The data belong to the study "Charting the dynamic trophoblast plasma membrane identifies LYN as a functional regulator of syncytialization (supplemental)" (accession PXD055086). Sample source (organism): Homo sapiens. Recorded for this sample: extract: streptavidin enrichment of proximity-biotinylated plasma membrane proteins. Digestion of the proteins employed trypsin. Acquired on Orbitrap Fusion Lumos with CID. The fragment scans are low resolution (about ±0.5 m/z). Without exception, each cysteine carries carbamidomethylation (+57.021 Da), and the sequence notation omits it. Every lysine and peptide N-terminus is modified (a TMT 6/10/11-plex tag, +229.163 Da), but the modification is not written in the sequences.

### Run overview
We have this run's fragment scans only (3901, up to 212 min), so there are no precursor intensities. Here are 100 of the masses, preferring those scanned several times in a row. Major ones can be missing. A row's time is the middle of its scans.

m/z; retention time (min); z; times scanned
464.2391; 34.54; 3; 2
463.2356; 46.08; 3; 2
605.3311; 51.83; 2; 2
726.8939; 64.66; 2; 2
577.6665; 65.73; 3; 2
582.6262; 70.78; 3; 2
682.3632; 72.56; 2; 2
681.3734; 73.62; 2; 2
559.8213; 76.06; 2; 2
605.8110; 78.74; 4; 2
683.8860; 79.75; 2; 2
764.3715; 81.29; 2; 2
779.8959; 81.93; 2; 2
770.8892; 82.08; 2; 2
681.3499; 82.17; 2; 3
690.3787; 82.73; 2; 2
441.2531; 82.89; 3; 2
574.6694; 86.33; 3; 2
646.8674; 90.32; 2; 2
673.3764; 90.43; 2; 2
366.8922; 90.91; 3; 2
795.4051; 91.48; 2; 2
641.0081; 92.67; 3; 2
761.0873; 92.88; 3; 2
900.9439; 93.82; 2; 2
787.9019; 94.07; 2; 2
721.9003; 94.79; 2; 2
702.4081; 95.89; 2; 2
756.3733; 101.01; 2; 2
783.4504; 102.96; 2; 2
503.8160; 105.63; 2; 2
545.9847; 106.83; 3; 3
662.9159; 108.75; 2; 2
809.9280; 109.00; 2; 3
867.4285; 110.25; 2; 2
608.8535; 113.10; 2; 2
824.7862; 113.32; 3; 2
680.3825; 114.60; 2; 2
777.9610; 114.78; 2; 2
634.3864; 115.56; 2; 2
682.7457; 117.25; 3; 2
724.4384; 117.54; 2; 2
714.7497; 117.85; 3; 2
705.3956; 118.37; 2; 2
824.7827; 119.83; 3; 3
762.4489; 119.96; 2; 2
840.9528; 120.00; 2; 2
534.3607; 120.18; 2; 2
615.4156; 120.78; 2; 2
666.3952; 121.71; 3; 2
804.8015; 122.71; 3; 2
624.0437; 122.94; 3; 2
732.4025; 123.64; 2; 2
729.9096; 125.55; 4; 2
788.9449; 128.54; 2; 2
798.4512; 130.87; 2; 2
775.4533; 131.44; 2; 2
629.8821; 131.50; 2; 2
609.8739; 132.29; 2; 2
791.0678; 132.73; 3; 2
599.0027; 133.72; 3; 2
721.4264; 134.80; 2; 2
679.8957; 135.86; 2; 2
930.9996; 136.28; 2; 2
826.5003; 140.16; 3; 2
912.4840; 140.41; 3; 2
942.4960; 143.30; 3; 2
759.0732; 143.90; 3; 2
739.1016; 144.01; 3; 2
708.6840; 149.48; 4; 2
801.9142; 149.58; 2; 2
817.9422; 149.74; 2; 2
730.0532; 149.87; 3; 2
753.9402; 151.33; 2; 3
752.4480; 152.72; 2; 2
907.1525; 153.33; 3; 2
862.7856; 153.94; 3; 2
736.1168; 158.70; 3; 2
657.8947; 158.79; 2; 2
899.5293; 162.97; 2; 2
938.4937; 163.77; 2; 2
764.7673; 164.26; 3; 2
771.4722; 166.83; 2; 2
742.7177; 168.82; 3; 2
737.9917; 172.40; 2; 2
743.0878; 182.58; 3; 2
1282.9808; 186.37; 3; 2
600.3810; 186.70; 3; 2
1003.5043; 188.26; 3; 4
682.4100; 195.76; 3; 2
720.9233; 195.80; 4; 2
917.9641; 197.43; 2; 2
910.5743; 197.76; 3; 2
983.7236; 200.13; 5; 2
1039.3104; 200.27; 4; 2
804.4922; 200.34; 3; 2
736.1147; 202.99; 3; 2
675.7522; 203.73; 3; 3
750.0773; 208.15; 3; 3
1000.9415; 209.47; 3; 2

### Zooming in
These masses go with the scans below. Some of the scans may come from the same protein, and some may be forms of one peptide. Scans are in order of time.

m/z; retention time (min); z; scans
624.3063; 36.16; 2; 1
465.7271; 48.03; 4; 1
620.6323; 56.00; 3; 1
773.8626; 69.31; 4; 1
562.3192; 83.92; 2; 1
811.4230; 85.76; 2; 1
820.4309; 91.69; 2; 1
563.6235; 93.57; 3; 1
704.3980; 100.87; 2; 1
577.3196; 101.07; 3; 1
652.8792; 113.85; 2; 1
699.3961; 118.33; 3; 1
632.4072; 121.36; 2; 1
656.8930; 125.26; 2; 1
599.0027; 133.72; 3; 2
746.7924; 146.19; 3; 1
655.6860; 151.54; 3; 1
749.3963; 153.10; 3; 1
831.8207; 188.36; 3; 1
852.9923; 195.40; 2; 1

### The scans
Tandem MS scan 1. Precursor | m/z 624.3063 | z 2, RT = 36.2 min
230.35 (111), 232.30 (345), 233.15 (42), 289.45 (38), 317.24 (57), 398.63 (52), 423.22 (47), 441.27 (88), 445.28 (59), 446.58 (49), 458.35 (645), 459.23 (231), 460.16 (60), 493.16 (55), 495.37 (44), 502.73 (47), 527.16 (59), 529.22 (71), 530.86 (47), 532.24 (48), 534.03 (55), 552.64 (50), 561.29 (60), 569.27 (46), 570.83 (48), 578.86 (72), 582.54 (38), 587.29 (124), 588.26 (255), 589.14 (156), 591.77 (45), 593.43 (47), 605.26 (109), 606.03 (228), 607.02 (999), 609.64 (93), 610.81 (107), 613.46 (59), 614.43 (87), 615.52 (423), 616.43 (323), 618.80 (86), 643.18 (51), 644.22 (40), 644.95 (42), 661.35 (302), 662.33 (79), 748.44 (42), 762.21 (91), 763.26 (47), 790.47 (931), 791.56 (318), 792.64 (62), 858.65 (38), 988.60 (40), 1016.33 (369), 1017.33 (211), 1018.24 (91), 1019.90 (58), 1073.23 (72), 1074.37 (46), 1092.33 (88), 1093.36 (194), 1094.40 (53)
Fragment matches: 232.30: y(2) +GR | 458.35: y(4) +PE | 587.29: y(5) +E | 317.24: b(1) +S | 445.28: b(2) +Q | 532.24: b(3) +S | 661.35: b(4) +E | 790.47: b(5) +E | 1016.33: b(7) +PE | 441.27: y(4)-NH3 | 569.27: y(5)-H2O | 615.52: precursor-H2O++ | 459.23: y(4) iso1 | 662.33: b(4) iso1 | 791.56: b(5) iso1 | 1017.33: b(7) iso1
Top hit: SQSEEPEGR
Estimated probability: 99%
From: a variant or close relative of Nectin-4 (NECTIN4, Q96NY8)

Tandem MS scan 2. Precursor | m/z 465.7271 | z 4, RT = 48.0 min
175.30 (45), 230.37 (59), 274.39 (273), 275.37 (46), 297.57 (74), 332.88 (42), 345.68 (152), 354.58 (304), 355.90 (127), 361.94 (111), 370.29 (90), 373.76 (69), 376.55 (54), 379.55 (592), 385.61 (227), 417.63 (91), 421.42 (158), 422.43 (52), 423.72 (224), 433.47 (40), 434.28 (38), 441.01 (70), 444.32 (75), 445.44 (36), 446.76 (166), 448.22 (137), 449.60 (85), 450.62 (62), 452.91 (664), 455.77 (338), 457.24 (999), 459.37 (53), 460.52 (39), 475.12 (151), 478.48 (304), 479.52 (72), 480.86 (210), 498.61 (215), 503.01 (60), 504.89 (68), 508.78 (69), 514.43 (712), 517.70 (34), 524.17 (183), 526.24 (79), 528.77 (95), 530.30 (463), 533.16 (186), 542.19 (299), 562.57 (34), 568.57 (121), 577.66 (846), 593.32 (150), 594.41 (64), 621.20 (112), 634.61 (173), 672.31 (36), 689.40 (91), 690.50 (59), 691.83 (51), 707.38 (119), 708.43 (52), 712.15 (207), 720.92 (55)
Fragment matches: 175.30: y(1) +R | 274.39: y(2) +V | 421.42: y(3) +F | 478.48: y(4) +G | 593.32: y(5) +D | 707.38: y(6) +N | 354.58: y(6)++ | 433.47: y(8)++ +SA | 361.94: b(5)++ | 498.61: b(8)++ +SAD | 542.19: b(9)++ +S | 577.66: b(10)++ +A | 634.61: b(11)++ +N | 689.40: y(6)-H2O | 568.57: b(10)-H2O++ | 422.43: y(3) iso1 | 479.52: y(4) iso1 | 594.41: y(5) iso1 | 708.43: y(6) iso1
Top hit: HSGPNSADSANDGFVR
Estimated probability: 99%
From: Heterogeneous nuclear ribonucleoprotein F (HNRNPF, P52597)

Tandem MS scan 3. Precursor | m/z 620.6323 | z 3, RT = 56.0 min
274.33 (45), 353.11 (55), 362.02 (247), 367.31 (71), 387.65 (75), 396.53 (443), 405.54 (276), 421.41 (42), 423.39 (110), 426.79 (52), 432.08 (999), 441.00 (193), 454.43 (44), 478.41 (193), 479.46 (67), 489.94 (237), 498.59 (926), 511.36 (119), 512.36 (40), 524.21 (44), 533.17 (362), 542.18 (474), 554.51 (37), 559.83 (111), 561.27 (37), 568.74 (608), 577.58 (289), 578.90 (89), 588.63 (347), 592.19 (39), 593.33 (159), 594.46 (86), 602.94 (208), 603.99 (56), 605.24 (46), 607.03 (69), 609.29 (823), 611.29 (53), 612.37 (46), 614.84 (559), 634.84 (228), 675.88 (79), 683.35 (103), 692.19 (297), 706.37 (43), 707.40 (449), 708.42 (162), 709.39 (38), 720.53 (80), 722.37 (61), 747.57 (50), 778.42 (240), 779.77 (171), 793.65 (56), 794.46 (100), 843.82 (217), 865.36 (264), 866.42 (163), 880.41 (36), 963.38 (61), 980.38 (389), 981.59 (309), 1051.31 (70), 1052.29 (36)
Same neutral mass as scan 2, in a different charge state, but 8 min later. Shared peaks include scan 2's b(8)++, b(9)++, b(10)++, y(2), y(3), y(4), y(5) and y(6).
Fragment matches: 274.33: y(2) +VR | 421.41: y(3) +F | 478.41: y(4) +G | 593.33: y(5) +D | 707.40: y(6) +N | 778.42: y(7) +A | 865.36: y(8) +S | 980.38: y(9) +D | 747.57: y(15)++ | 367.31: b(1) +H | 454.43: b(2) +S | 511.36: b(3) +G | 722.37: b(5) +PN | 362.02: b(5)++ | 405.54: b(6)++ +S | 880.41: b(7) +A | 441.00: b(7)++ | 498.59: b(8)++ +D | 542.18: b(9)++ +S | 577.58: b(10)++ +A | 692.19: b(12)++ +ND | 720.53: b(13)++ +G | 843.82: b(15)++ +FV | 614.84: precursor-H2O+++ | 479.46: y(4) iso1 | 512.36: b(3) iso1 | 708.42: y(6) iso1 | 866.42: y(8) iso1
Top hit: HSGPNSADSANDGFVR
Estimated probability: 99%
From: Heterogeneous nuclear ribonucleoprotein F (HNRNPF, P52597)

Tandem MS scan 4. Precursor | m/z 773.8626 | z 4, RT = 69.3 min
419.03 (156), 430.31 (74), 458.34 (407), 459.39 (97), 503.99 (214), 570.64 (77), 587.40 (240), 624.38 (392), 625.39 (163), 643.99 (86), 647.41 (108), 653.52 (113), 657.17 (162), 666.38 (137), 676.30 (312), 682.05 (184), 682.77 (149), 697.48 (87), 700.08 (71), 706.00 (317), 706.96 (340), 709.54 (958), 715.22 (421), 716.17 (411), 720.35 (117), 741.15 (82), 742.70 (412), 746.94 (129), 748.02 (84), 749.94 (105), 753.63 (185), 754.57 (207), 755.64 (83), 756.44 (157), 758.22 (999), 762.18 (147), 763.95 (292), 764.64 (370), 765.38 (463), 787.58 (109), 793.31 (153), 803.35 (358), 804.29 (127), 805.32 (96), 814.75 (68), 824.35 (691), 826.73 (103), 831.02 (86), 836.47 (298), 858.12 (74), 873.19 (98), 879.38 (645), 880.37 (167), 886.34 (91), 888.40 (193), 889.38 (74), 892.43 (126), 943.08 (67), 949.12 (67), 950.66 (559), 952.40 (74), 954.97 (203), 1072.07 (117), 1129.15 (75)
Fragment matches: 458.34: y(4) | 587.40: y(5) +E | 803.35: y(7) +SE | 950.66: y(8) +M(+15.99) | 1129.15: y(18)++ | 430.31: b(2) +AE | 624.38: b(4) +GH | 836.47: b(6) +PD | 419.03: b(6)++ | 697.48: b(9)++ +SLK | 1072.07: b(16)++ | 715.22: b(16)+++ | 879.38: b(20)+++ | 793.31: y(14)++ or b(18)+++ | 625.39: b(4) iso1 | 804.29: y(7) iso1
Top hit: AEGHPDSLKDNSSCSVM(+15.99)SEEPEGR
Estimated probability: 99%
From: Nectin-4 (NECTIN4, Q96NY8)

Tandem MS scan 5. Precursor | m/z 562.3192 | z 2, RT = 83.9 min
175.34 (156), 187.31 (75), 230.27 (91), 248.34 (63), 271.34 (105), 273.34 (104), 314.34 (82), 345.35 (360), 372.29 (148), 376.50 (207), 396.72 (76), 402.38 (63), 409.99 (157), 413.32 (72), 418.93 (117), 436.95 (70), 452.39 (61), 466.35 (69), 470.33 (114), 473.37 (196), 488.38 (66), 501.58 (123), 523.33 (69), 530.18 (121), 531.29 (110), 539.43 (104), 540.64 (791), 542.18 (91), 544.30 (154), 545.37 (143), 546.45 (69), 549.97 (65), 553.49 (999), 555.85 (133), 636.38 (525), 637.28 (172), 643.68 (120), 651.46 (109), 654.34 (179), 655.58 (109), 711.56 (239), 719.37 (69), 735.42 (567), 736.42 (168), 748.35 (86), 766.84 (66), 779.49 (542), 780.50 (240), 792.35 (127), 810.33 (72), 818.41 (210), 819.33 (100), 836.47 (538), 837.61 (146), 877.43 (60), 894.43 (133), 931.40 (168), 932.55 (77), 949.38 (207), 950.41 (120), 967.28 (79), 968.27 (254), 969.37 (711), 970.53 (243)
Fragment matches: 175.34: y(1) +R | 488.38: y(4) +TVL | 779.49: y(7) +GSF | 345.35: b(1) +D | 402.38: b(2) +G | 636.38: b(4) +SF | 836.47: b(6) +TV | 949.38: b(7) +L | 470.33: y(4)-H2O | 719.37: b(5)-H2O | 818.41: b(6)-H2O | 553.49: precursor-H2O++ | 637.28: b(4) iso1 | 780.50: y(7) iso1 | 819.33: b(6)-H2O iso1 | 837.61: b(6) iso1 | 950.41: b(7) iso1
Top hit: DGSFTVLR
Estimated probability: 95%
From: Echinoderm microtubule-associated protein-like 5 (EML5, Q05BV3)

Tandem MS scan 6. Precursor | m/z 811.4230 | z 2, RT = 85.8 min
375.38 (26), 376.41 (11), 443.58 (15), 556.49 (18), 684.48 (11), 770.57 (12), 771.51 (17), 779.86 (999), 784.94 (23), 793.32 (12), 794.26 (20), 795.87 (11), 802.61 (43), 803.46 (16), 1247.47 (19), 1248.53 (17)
Fragment matches: 375.38: y(3) +AER | 556.49: b(4) | 684.48: b(5) +Q | 802.61: precursor-H2O++
Top hit: AAAIQTM(+15.99)SLDAER
Estimated probability: 90%
From: Semaphorin-7A (SEMA7A, O75326)

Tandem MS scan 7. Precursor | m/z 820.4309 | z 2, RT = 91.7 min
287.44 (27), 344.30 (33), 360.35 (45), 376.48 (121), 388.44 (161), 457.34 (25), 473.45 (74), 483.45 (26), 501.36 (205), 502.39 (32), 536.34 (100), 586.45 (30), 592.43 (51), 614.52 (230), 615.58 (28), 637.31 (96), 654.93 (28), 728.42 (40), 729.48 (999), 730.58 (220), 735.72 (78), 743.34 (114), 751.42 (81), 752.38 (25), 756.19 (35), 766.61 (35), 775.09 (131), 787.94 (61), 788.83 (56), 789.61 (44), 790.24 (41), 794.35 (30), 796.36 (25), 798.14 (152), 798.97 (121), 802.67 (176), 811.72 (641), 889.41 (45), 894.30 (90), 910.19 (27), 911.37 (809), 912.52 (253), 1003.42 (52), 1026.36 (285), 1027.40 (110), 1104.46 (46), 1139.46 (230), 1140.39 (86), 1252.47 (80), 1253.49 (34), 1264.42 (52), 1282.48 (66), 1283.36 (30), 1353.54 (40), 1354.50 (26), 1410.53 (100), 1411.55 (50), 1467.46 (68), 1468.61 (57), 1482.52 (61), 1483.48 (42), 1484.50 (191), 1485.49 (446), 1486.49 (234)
Fragment matches: 376.48: y(1) +K | 536.34: y(2) +C | 637.31: y(3) +T | 751.42: y(4) +N | 911.37: y(5) +C | 1026.36: y(6) +D | 1139.46: y(7) +L | 388.44: b(2) +GT | 501.36: b(3) +I | 614.52: b(4) +L | 729.48: b(5) +D | 889.41: b(6) +C | 1003.42: b(7) +N | 1104.46: b(8) +T | 894.30: y(5)-NH3 | 483.45: b(3)-H2O | 360.35: a(2) | 473.45: a(3) | 586.45: a(4) | 811.72: precursor-H2O++ | 502.39: b(3) iso1 | 615.58: b(4) iso1 | 730.58: b(5) iso1 | 752.38: y(4) iso1 | 912.52: y(5) iso1 | 1027.40: y(6) iso1 | 1140.39: y(7) iso1
Top hit: GTILDCNTCK
Estimated probability: 99%
From: Integrin alpha-1 (ITGA1, P56199)

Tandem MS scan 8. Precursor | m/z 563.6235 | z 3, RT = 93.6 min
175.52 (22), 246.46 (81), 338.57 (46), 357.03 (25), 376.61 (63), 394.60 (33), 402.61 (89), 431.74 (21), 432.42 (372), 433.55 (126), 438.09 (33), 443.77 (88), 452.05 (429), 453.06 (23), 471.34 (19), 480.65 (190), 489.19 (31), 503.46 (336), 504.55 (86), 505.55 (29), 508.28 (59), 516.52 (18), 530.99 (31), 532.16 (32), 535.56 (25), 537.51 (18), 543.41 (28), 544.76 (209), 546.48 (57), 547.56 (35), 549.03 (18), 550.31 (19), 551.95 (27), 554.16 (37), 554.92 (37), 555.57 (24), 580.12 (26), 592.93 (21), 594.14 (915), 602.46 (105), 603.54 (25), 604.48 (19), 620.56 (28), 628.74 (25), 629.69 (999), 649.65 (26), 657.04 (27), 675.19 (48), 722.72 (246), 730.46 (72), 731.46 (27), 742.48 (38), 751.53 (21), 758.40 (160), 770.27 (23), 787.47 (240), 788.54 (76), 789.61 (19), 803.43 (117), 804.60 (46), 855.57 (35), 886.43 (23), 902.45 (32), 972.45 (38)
Fragment matches: 246.46: y(2) +AR | 432.42: y(3) +W | 503.46: y(4) +A | 602.46: y(5) +V | 730.46: y(6) +Q | 787.47: y(7) +G | 443.77: y(8)++ +V | 546.48: b(4) | 803.43: b(6) +EQ | 902.45: b(7) +V | 452.05: b(7)++ | 480.65: b(8)++ +G | 544.76: b(9)++ +Q | 594.14: b(10)++ +V | 629.69: b(11)++ +A | 722.72: b(12)++ +W | 402.61: b(6)++ or b(2) | 433.55: y(3) iso1 | 504.55: y(4) iso1 | 603.54: y(5) iso1 | 731.46: y(6) iso1 | 788.54: y(7) iso1 | 804.60: b(6) iso1
Top hit: GDSGEQVGQVAWAR
Estimated probability: 99%
From: Nectin-4 (NECTIN4, Q96NY8)

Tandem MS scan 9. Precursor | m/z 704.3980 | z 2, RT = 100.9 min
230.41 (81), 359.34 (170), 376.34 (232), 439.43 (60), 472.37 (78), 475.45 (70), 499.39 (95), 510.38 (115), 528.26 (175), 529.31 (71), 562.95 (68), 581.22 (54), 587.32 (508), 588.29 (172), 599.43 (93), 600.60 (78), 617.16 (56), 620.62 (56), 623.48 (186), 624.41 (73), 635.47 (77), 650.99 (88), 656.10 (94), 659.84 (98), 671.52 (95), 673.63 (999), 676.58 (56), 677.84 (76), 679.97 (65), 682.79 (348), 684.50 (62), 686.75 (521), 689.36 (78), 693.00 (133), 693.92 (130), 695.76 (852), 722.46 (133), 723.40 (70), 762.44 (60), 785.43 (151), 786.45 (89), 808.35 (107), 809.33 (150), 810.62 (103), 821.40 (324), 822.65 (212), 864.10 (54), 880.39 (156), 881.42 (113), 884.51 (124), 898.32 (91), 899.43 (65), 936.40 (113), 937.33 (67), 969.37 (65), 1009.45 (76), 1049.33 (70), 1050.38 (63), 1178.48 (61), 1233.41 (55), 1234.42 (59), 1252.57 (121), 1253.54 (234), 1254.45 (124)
Fragment matches: 376.34: y(1) +K | 475.45: y(2) +V | 635.47: y(3) +C | 722.46: y(4) +S | 821.40: y(5) +V | 936.40: y(6) +D | 359.34: b(1) +E | 472.37: b(2) +I | 587.32: b(3) +D | 695.76: precursor-H2O++ | 588.29: b(3) iso1 | 723.40: y(4) iso1 | 937.33: y(6) iso1
Top hit: EIDVSCVK
Estimated probability: 99%
From: Ephrin type-B receptor 3 (EPHB3, P54753)

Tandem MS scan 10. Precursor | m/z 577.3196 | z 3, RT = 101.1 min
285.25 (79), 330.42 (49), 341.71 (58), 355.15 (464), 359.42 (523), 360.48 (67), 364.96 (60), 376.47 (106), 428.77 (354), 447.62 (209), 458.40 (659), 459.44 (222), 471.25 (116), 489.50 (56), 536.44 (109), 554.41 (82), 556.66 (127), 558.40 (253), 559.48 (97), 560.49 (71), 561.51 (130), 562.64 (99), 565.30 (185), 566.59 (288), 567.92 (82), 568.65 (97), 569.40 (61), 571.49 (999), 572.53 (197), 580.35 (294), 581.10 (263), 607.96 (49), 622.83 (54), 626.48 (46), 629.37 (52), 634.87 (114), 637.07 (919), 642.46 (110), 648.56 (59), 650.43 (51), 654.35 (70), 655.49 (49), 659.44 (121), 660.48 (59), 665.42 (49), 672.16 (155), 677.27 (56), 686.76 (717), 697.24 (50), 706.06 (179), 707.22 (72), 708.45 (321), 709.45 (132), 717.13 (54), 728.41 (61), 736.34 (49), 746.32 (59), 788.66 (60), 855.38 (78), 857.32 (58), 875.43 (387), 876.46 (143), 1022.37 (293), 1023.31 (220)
Fragment matches: 359.42: y(3) +PSR | 458.40: y(4) +V | 571.49: y(5) +L | 708.45: y(6) +H | 355.15: y(6)++ | 536.44: y(9)++ +SEF | 672.16: y(12)++ +AVT | 558.40: b(4) | 659.44: b(5) +T | 746.32: b(6) +S | 875.43: b(7) +E | 580.35: b(9)++ +FH | 686.76: b(11)++ +LV | 554.41: y(5)-NH3 | 728.41: b(6)-H2O | 360.48: y(3) iso1 | 559.48: b(4) iso1 | 572.53: y(5) iso1 | 660.48: b(5) iso1 | 709.45: y(6) iso1 | 876.46: b(7) iso1
Top hit: SAAVTSEFHLVPSR
Estimated probability: 99%
From: Nectin-4 (NECTIN4, Q96NY8)

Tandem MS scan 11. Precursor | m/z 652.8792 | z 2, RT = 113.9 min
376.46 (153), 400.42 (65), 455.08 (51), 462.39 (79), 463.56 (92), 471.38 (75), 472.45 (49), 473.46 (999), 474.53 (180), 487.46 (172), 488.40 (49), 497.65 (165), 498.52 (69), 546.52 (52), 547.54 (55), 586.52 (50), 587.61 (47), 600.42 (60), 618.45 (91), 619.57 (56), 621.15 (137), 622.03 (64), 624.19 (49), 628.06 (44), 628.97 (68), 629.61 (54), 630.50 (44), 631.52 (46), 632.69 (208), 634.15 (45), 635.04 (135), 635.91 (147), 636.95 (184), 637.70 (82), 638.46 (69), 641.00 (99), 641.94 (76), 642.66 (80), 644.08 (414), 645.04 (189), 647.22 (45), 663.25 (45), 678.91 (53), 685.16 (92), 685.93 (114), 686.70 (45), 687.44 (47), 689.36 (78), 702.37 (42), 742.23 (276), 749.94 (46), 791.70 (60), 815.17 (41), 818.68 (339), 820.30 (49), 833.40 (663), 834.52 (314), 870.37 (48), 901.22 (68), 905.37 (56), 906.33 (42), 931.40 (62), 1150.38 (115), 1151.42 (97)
Fragment matches: 487.46: y(4) | 687.44: y(6) +AE | 834.52: y(7) +F | 400.42: b(2) +GL | 471.38: b(3) +A | 618.45: b(4) +F | 689.36: b(5) +A | 818.68: b(6) +E | 600.42: b(4)-H2O | 644.08: precursor-H2O++ | 488.40: y(4) iso1
Top hit: GLAFAEIQAR
Estimated probability: 99%
From: Receptor-type tyrosine-protein phosphatase U (PTPRU, Q92729)

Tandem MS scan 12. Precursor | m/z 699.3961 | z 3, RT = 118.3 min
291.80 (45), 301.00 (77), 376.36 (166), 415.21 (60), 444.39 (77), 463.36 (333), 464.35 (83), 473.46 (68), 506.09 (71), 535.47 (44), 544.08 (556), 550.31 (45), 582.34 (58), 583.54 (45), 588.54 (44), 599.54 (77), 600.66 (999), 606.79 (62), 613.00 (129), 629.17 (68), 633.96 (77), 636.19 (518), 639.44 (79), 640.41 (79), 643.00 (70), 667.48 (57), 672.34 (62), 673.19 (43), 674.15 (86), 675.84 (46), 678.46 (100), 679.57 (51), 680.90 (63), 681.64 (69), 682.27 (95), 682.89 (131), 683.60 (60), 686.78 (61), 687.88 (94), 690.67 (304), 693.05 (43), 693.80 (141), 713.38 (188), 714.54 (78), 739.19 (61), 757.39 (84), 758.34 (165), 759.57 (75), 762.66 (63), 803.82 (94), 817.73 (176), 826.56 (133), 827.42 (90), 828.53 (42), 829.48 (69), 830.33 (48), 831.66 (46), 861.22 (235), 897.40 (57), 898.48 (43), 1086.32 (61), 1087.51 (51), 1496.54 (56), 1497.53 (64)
Fragment matches: 376.36: y(1) +K | 463.36: y(2) +S | 713.38: y(4) +LH | 826.56: y(5) +L | 506.09: y(7)++ +LA | 444.39: b(2) +VD | 758.34: b(6) | 829.48: b(7) +A | 544.08: b(9)++ +QE | 636.19: b(11)++ +LA | 817.73: b(14)++ +LLH | 861.22: b(15)++ +S | 582.34: y(3)-H2O | 600.66: b(10)++ or y(3) | 693.80: precursor-H2O+++ | 464.35: y(2) iso1 | 714.54: y(4) iso1 | 827.42: y(5) iso1
Top hit: VDAGEGAQELALLHSK
Estimated probability: 99%
From: Nectin-4 (NECTIN4, Q96NY8)

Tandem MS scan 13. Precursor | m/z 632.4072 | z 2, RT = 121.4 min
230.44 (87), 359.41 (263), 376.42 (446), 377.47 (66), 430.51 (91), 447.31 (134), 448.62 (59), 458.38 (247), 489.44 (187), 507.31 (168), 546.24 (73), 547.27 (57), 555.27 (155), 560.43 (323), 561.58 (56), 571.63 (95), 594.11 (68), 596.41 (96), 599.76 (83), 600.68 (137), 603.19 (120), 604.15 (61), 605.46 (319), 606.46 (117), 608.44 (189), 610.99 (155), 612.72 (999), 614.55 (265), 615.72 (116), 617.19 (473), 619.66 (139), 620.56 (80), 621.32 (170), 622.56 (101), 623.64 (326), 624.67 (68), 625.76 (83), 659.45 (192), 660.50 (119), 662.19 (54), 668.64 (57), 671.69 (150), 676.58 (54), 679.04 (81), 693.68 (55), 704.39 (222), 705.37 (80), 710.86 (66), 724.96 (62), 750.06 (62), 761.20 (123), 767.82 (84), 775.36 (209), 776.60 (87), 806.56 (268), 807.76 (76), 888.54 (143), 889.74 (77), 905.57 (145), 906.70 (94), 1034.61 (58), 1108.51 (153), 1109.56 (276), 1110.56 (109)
Fragment matches: 376.42: y(1) +K | 489.44: y(2) +I | 560.43: y(3) +A | 659.45: y(4) +V | 806.56: y(5) +F | 905.57: y(6) +V | 458.38: b(2) +EV | 605.46: b(3) +F | 704.39: b(4) +V | 775.36: b(5) +A | 888.54: b(6) +I | 430.51: a(2) | 676.58: a(4) | 359.41: b(1) or y(1)-NH3 | 623.64: precursor-H2O++ | 377.47: y(1) iso1 | 561.58: y(3) iso1 | 606.46: b(3) iso1 | 705.37: b(4) iso1 | 807.76: y(5) iso1 | 906.70: y(6) iso1
Top hit: EVFVAIK
Estimated probability: 99%
From: Ephrin type-B receptor 3 (EPHB3, P54753)

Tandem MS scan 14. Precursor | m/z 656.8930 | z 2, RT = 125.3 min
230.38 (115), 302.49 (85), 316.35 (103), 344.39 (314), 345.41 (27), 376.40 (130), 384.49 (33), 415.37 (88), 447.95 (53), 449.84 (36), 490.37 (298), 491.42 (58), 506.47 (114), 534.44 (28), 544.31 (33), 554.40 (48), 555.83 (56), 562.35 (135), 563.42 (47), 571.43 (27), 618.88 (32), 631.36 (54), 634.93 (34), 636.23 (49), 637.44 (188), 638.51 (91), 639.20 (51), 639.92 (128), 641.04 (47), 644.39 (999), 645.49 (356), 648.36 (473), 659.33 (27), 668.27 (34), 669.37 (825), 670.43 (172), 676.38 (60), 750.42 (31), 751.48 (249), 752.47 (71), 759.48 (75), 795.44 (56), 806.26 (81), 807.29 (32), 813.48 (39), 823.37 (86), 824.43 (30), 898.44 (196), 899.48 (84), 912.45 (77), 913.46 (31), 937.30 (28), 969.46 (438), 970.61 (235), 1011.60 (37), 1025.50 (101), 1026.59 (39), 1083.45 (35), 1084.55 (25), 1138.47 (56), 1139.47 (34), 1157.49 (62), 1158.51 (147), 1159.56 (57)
Fragment matches: 644.39: y(6) | 759.48: y(7) +D | 969.46: y(9) +PL | 344.39: b(1) +N | 554.40: b(3) +PL | 669.37: b(4) +D | 813.48: b(6) +GS | 912.45: b(7) +V | 1025.50: b(8) +L | 1138.47: b(9) +L | 795.44: b(6)-H2O | 316.35: a(1) | 648.36: precursor-H2O++ | 645.49: y(6) iso1 | 670.43: b(4) iso1 | 913.46: b(7) iso1 | 970.61: y(9) iso1 | 1026.59: b(8) iso1 | 1139.47: b(9) iso1
Top hit: NPLDGSVLLR
Estimated probability: 99%
From: Nectin-4 (NECTIN4, Q96NY8)

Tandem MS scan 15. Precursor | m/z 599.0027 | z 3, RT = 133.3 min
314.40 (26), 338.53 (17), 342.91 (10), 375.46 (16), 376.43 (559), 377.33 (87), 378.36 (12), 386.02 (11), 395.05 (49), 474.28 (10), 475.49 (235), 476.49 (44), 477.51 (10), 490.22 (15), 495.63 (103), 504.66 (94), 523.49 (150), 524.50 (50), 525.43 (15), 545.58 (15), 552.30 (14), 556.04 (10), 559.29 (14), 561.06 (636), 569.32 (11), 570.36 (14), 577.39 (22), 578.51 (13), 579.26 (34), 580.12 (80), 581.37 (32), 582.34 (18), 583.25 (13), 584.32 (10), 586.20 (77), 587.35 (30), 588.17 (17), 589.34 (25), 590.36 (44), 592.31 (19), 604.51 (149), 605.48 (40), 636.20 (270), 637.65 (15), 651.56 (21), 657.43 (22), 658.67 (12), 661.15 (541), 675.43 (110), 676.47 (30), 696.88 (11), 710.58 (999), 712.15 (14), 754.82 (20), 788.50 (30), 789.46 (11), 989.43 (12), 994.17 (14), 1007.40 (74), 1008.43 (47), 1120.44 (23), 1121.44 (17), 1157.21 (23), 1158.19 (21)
Fragment matches: 376.43: y(1) +K | 475.49: y(2) +V | 604.51: y(3) +E | 675.43: y(4) +A | 788.50: y(5) +I | 395.05: y(5)++ | 1007.40: b(7) | 504.66: b(7)++ | 1120.44: b(8) +I | 561.06: b(8)++ | 661.15: b(10)++ +AE | 710.58: b(11)++ +V | 657.43: y(4)-H2O | 377.33: y(1) iso1 | 476.49: y(2) iso1 | 605.48: y(3) iso1 | 676.47: y(4) iso1 | 789.46: y(5) iso1 | 1008.43: b(7) iso1 | 1121.44: b(8) iso1
Top hit: SLDM(+15.99)DSIIAEVK
Estimated probability: 90%
Close rivals: LSTGCTGTLVAEK 5%
From: Keratin, type II cytoskeletal 8 (KRT8, P05787) (or a close relative)

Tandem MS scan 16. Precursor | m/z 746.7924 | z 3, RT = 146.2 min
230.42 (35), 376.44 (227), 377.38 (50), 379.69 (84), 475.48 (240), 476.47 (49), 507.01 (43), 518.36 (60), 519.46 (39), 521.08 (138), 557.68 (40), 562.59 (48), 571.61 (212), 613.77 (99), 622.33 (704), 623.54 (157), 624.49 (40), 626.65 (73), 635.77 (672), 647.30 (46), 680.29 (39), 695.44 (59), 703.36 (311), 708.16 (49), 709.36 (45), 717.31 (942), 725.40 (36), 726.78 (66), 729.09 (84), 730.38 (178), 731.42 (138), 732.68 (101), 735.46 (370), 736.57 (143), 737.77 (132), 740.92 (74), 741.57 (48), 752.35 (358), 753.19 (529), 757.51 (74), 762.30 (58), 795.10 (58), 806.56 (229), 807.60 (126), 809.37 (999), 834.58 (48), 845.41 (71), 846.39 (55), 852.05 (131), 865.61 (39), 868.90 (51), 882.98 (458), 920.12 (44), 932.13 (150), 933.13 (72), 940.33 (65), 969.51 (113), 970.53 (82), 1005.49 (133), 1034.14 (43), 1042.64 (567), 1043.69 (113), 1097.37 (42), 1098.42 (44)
Fragment matches: 376.44: y(1) +K | 475.48: y(2) +V | 622.33: y(3) +F | 735.46: y(4) +I | 806.56: y(5) +A | 969.51: y(6) +Y | 741.57: y(10)++ | 920.12: y(11)++ +K | 613.77: y(11)+++ | 757.51: b(3) +GLK | 379.69: b(3)++ | 521.08: b(5)++ +PW | 571.61: b(6)++ +T | 635.77: b(7)++ +Q | 717.31: b(8)++ +Y | 752.35: b(9)++ +A | 809.37: b(10)++ +I | 882.98: b(11)++ +F | 932.13: b(12)++ +V | 732.68: y(10)-H2O++ | 377.38: y(1) iso1 | 476.47: y(2) iso1 | 736.57: y(4) iso1 | 807.60: y(5) iso1 | 970.53: y(6) iso1
Top hit: GLKPWTQYAIFVK
Estimated probability: 99%
From: Insulin receptor (INSR, P06213)

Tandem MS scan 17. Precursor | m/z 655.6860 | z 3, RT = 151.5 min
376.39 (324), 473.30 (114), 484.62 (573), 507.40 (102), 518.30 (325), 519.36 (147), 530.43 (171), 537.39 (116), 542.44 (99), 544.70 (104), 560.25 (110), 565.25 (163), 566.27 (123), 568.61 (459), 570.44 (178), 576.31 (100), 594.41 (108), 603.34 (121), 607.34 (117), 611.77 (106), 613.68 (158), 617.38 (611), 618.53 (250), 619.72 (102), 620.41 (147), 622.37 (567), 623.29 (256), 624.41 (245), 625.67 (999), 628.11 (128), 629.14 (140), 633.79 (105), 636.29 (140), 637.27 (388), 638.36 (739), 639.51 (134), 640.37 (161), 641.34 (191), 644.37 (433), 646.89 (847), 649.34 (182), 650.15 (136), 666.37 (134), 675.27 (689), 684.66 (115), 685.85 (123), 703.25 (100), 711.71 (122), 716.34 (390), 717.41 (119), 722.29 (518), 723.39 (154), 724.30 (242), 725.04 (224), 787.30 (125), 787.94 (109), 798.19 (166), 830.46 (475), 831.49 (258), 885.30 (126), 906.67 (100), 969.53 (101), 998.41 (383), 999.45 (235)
Fragment matches: 518.30: y(4) | 617.38: y(5) +V | 716.34: y(6) +V | 830.46: y(7) +N | 484.62: y(8)++ +H | 622.37: y(10)++ +YL | 607.34: b(3) +TFE | 722.29: b(4) +D | 885.30: b(5) +Y | 998.41: b(6) +L | 568.61: b(7)++ +H | 625.67: b(8)++ +N | 675.27: b(9)++ +V | 724.30: b(10)++ +V | 519.36: y(4) iso1 | 618.53: y(5) iso1 | 717.41: y(6) iso1 | 723.39: b(4) iso1 | 831.49: y(7) iso1 | 999.45: b(6) iso1
Top hit: TFEDYLHNVVFVPR
Estimated probability: 99%
From: Insulin receptor (INSR, P06213)

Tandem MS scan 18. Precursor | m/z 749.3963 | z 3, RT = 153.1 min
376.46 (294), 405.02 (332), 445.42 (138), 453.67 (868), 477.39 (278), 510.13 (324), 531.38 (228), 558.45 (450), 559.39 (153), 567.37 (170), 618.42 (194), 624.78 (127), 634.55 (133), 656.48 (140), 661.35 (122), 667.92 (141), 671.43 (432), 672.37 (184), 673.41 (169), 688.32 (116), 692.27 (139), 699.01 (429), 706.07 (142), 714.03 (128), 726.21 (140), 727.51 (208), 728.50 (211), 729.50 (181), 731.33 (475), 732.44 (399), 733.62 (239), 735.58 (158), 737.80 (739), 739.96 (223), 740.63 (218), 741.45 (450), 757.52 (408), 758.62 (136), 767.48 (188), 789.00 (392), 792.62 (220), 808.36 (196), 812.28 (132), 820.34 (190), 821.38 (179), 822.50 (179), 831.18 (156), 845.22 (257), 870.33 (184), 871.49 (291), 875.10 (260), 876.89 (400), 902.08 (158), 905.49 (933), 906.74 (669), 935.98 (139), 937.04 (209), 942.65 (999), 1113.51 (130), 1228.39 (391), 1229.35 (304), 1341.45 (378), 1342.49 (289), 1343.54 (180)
Fragment matches: 445.42: y(4) | 558.45: y(5) +L | 671.43: y(6) +I | 808.36: y(7) +H | 405.02: y(7)++ | 905.49: y(8) +P | 453.67: y(8)++ | 510.13: y(9)++ +I | 567.37: y(10)++ +D | 624.78: y(11)++ +D | 531.38: b(2) +DW | 757.52: b(4) +PE | 870.33: b(5) +L | 1113.51: b(7) +QD | 1228.39: b(8) +D | 1341.45: b(9) +I | 845.22: b(12)++ +PHI | 937.04: b(14)++ +LA | 559.39: y(5) iso1 | 672.37: y(6) iso1 | 758.62: b(4) iso1 | 1229.35: b(8) iso1 | 1342.49: b(9) iso1
Top hit: DWPELQDDIPHILAQAR
Estimated probability: 99%
From: NACHT, LRR and PYD domains-containing protein 2 (NLRP2, Q9NX02)

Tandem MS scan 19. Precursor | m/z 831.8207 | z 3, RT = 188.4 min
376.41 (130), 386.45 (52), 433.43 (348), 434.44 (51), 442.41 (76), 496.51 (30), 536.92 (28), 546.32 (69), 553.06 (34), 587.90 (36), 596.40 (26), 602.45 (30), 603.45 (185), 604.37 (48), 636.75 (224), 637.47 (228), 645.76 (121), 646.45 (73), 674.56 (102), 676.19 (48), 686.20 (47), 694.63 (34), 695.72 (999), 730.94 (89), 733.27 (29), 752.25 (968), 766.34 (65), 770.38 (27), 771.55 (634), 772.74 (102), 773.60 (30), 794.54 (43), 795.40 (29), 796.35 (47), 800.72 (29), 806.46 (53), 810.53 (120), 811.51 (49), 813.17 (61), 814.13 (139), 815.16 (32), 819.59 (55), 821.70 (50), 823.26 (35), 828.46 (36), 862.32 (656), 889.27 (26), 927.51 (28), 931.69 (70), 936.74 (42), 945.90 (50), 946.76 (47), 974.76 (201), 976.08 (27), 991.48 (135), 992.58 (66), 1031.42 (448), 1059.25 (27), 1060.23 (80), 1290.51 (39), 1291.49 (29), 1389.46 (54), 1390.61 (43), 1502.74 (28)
Fragment matches: 376.41: y(1) +K | 433.43: y(2) +G | 546.32: y(3) +L | 603.45: y(4) +G | 674.56: y(5) +A | 771.55: y(6) +P | 386.45: y(6)++ | 828.46: y(7) +G | 991.48: y(8) +Y | 496.51: y(8)++ | 553.06: y(9)++ +L | 602.45: y(10)++ +V | 442.41: b(2) +VL | 596.40: b(4) +PG | 927.51: b(7) +PFS | 645.76: b(10)++ +YTV | 695.72: b(11)++ +V | 752.25: b(12)++ +L | 862.32: b(14)++ +YG | 974.76: b(17)++ +PAG | 1031.42: b(18)++ +L | 810.53: y(7)-H2O | 636.75: b(10)-H2O++ | 434.44: y(2) iso1 | 604.37: y(4) iso1 | 772.74: y(6) iso1 | 992.58: y(8) iso1
Top hit: VLPGPFSYTVVLYGPAGLGK
Estimated probability: 99%
From: NACHT, LRR and PYD domains-containing protein 2 (NLRP2, Q9NX02)

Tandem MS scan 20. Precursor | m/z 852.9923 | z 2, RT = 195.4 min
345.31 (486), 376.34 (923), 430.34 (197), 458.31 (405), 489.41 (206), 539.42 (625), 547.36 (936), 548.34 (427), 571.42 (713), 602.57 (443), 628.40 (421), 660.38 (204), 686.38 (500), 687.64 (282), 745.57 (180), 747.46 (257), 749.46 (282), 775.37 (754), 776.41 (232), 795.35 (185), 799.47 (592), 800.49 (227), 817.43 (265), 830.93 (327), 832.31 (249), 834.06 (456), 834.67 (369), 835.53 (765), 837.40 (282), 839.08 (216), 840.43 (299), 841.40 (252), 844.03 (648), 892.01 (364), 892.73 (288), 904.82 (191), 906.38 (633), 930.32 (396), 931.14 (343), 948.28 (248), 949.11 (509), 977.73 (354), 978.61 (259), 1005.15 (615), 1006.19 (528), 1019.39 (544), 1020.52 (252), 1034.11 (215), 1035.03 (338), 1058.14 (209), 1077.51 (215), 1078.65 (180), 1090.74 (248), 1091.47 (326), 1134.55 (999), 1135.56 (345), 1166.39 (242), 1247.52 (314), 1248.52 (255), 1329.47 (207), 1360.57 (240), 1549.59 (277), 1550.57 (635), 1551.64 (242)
Fragment matches: 376.34: y(1) +K | 686.38: y(3) +FY | 799.47: y(4) +L | 930.32: y(5) +M | 1077.51: y(6) +F | 1134.55: y(7) +G | 1247.52: y(8) +L | 1360.57: y(9) +L | 345.31: b(1) +D | 458.31: b(2) +L | 571.42: b(3) +L | 628.40: b(4) +G | 775.37: b(5) +F | 906.38: b(6) +M | 1019.39: b(7) +L | 1166.39: b(8) +F | 1329.47: b(9) +Y | 430.34: a(2) | 747.46: a(5) | 539.42: y(2) or y(6)++ | 844.03: precursor-H2O++ | 776.41: b(5) iso1 | 800.49: y(4) iso1 | 1020.52: b(7) iso1 | 1078.65: y(6) iso1 | 1135.56: y(7) iso1 | 1248.52: y(8) iso1
Top hit: DLLGFMLFYK
Estimated probability: 99%
From: Insulin receptor (INSR, P06213)

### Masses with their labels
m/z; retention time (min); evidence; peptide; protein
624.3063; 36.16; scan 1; SQSEEPEGR; a variant or close relative of NECTIN4
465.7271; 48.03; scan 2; HSGPNSADSANDGFVR; HNRNPF
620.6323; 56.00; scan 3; HSGPNSADSANDGFVR; HNRNPF
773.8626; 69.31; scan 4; AEGHPDSLKDNSSCSVM(+15.99)SEEPEGR; NECTIN4
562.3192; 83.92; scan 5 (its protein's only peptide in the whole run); DGSFTVLR; EML5 (rests on one peptide)
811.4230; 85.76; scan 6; AAAIQTM(+15.99)SLDAER; SEMA7A
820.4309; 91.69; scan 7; GTILDCNTCK; ITGA1
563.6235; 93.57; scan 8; GDSGEQVGQVAWAR; NECTIN4
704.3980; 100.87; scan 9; EIDVSCVK; EPHB3
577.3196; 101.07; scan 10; SAAVTSEFHLVPSR; NECTIN4
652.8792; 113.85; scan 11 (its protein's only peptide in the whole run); GLAFAEIQAR; PTPRU (rests on one peptide)
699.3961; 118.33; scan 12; VDAGEGAQELALLHSK; NECTIN4
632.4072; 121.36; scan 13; EVFVAIK; EPHB3
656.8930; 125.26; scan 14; NPLDGSVLLR; NECTIN4
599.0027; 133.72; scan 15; SLDM(+15.99)DSIIAEVK; KRT8 (or a close relative)
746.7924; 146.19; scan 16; GLKPWTQYAIFVK; INSR
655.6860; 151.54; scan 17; TFEDYLHNVVFVPR; INSR
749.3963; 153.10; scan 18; DWPELQDDIPHILAQAR; NLRP2
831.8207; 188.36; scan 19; VLPGPFSYTVVLYGPAGLGK; NLRP2
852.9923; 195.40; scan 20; DLLGFMLFYK; INSR

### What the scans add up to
- Scans 1, 4, 8, 10, 12 and 14: 6 peptides of Nectin-4 (NECTIN4, Q96NY8) or of its close relatives.
- Scans 9 and 13: 2 peptides of Ephrin type-B receptor 3 (EPHB3, P54753). These scans cover residues 627-634 and 659-665 of its 998 residues.
- Scans 16, 17 and 20: 3 peptides of Insulin receptor (INSR, P06213). These scans cover residues 526-535, 582-594 and 731-744 of its 1382 residues.
- Scans 18 and 19: 2 peptides of NACHT, LRR and PYD domains-containing protein 2 (NLRP2, Q9NX02). These scans cover residues 200-219 and 265-281 of its 1062 residues.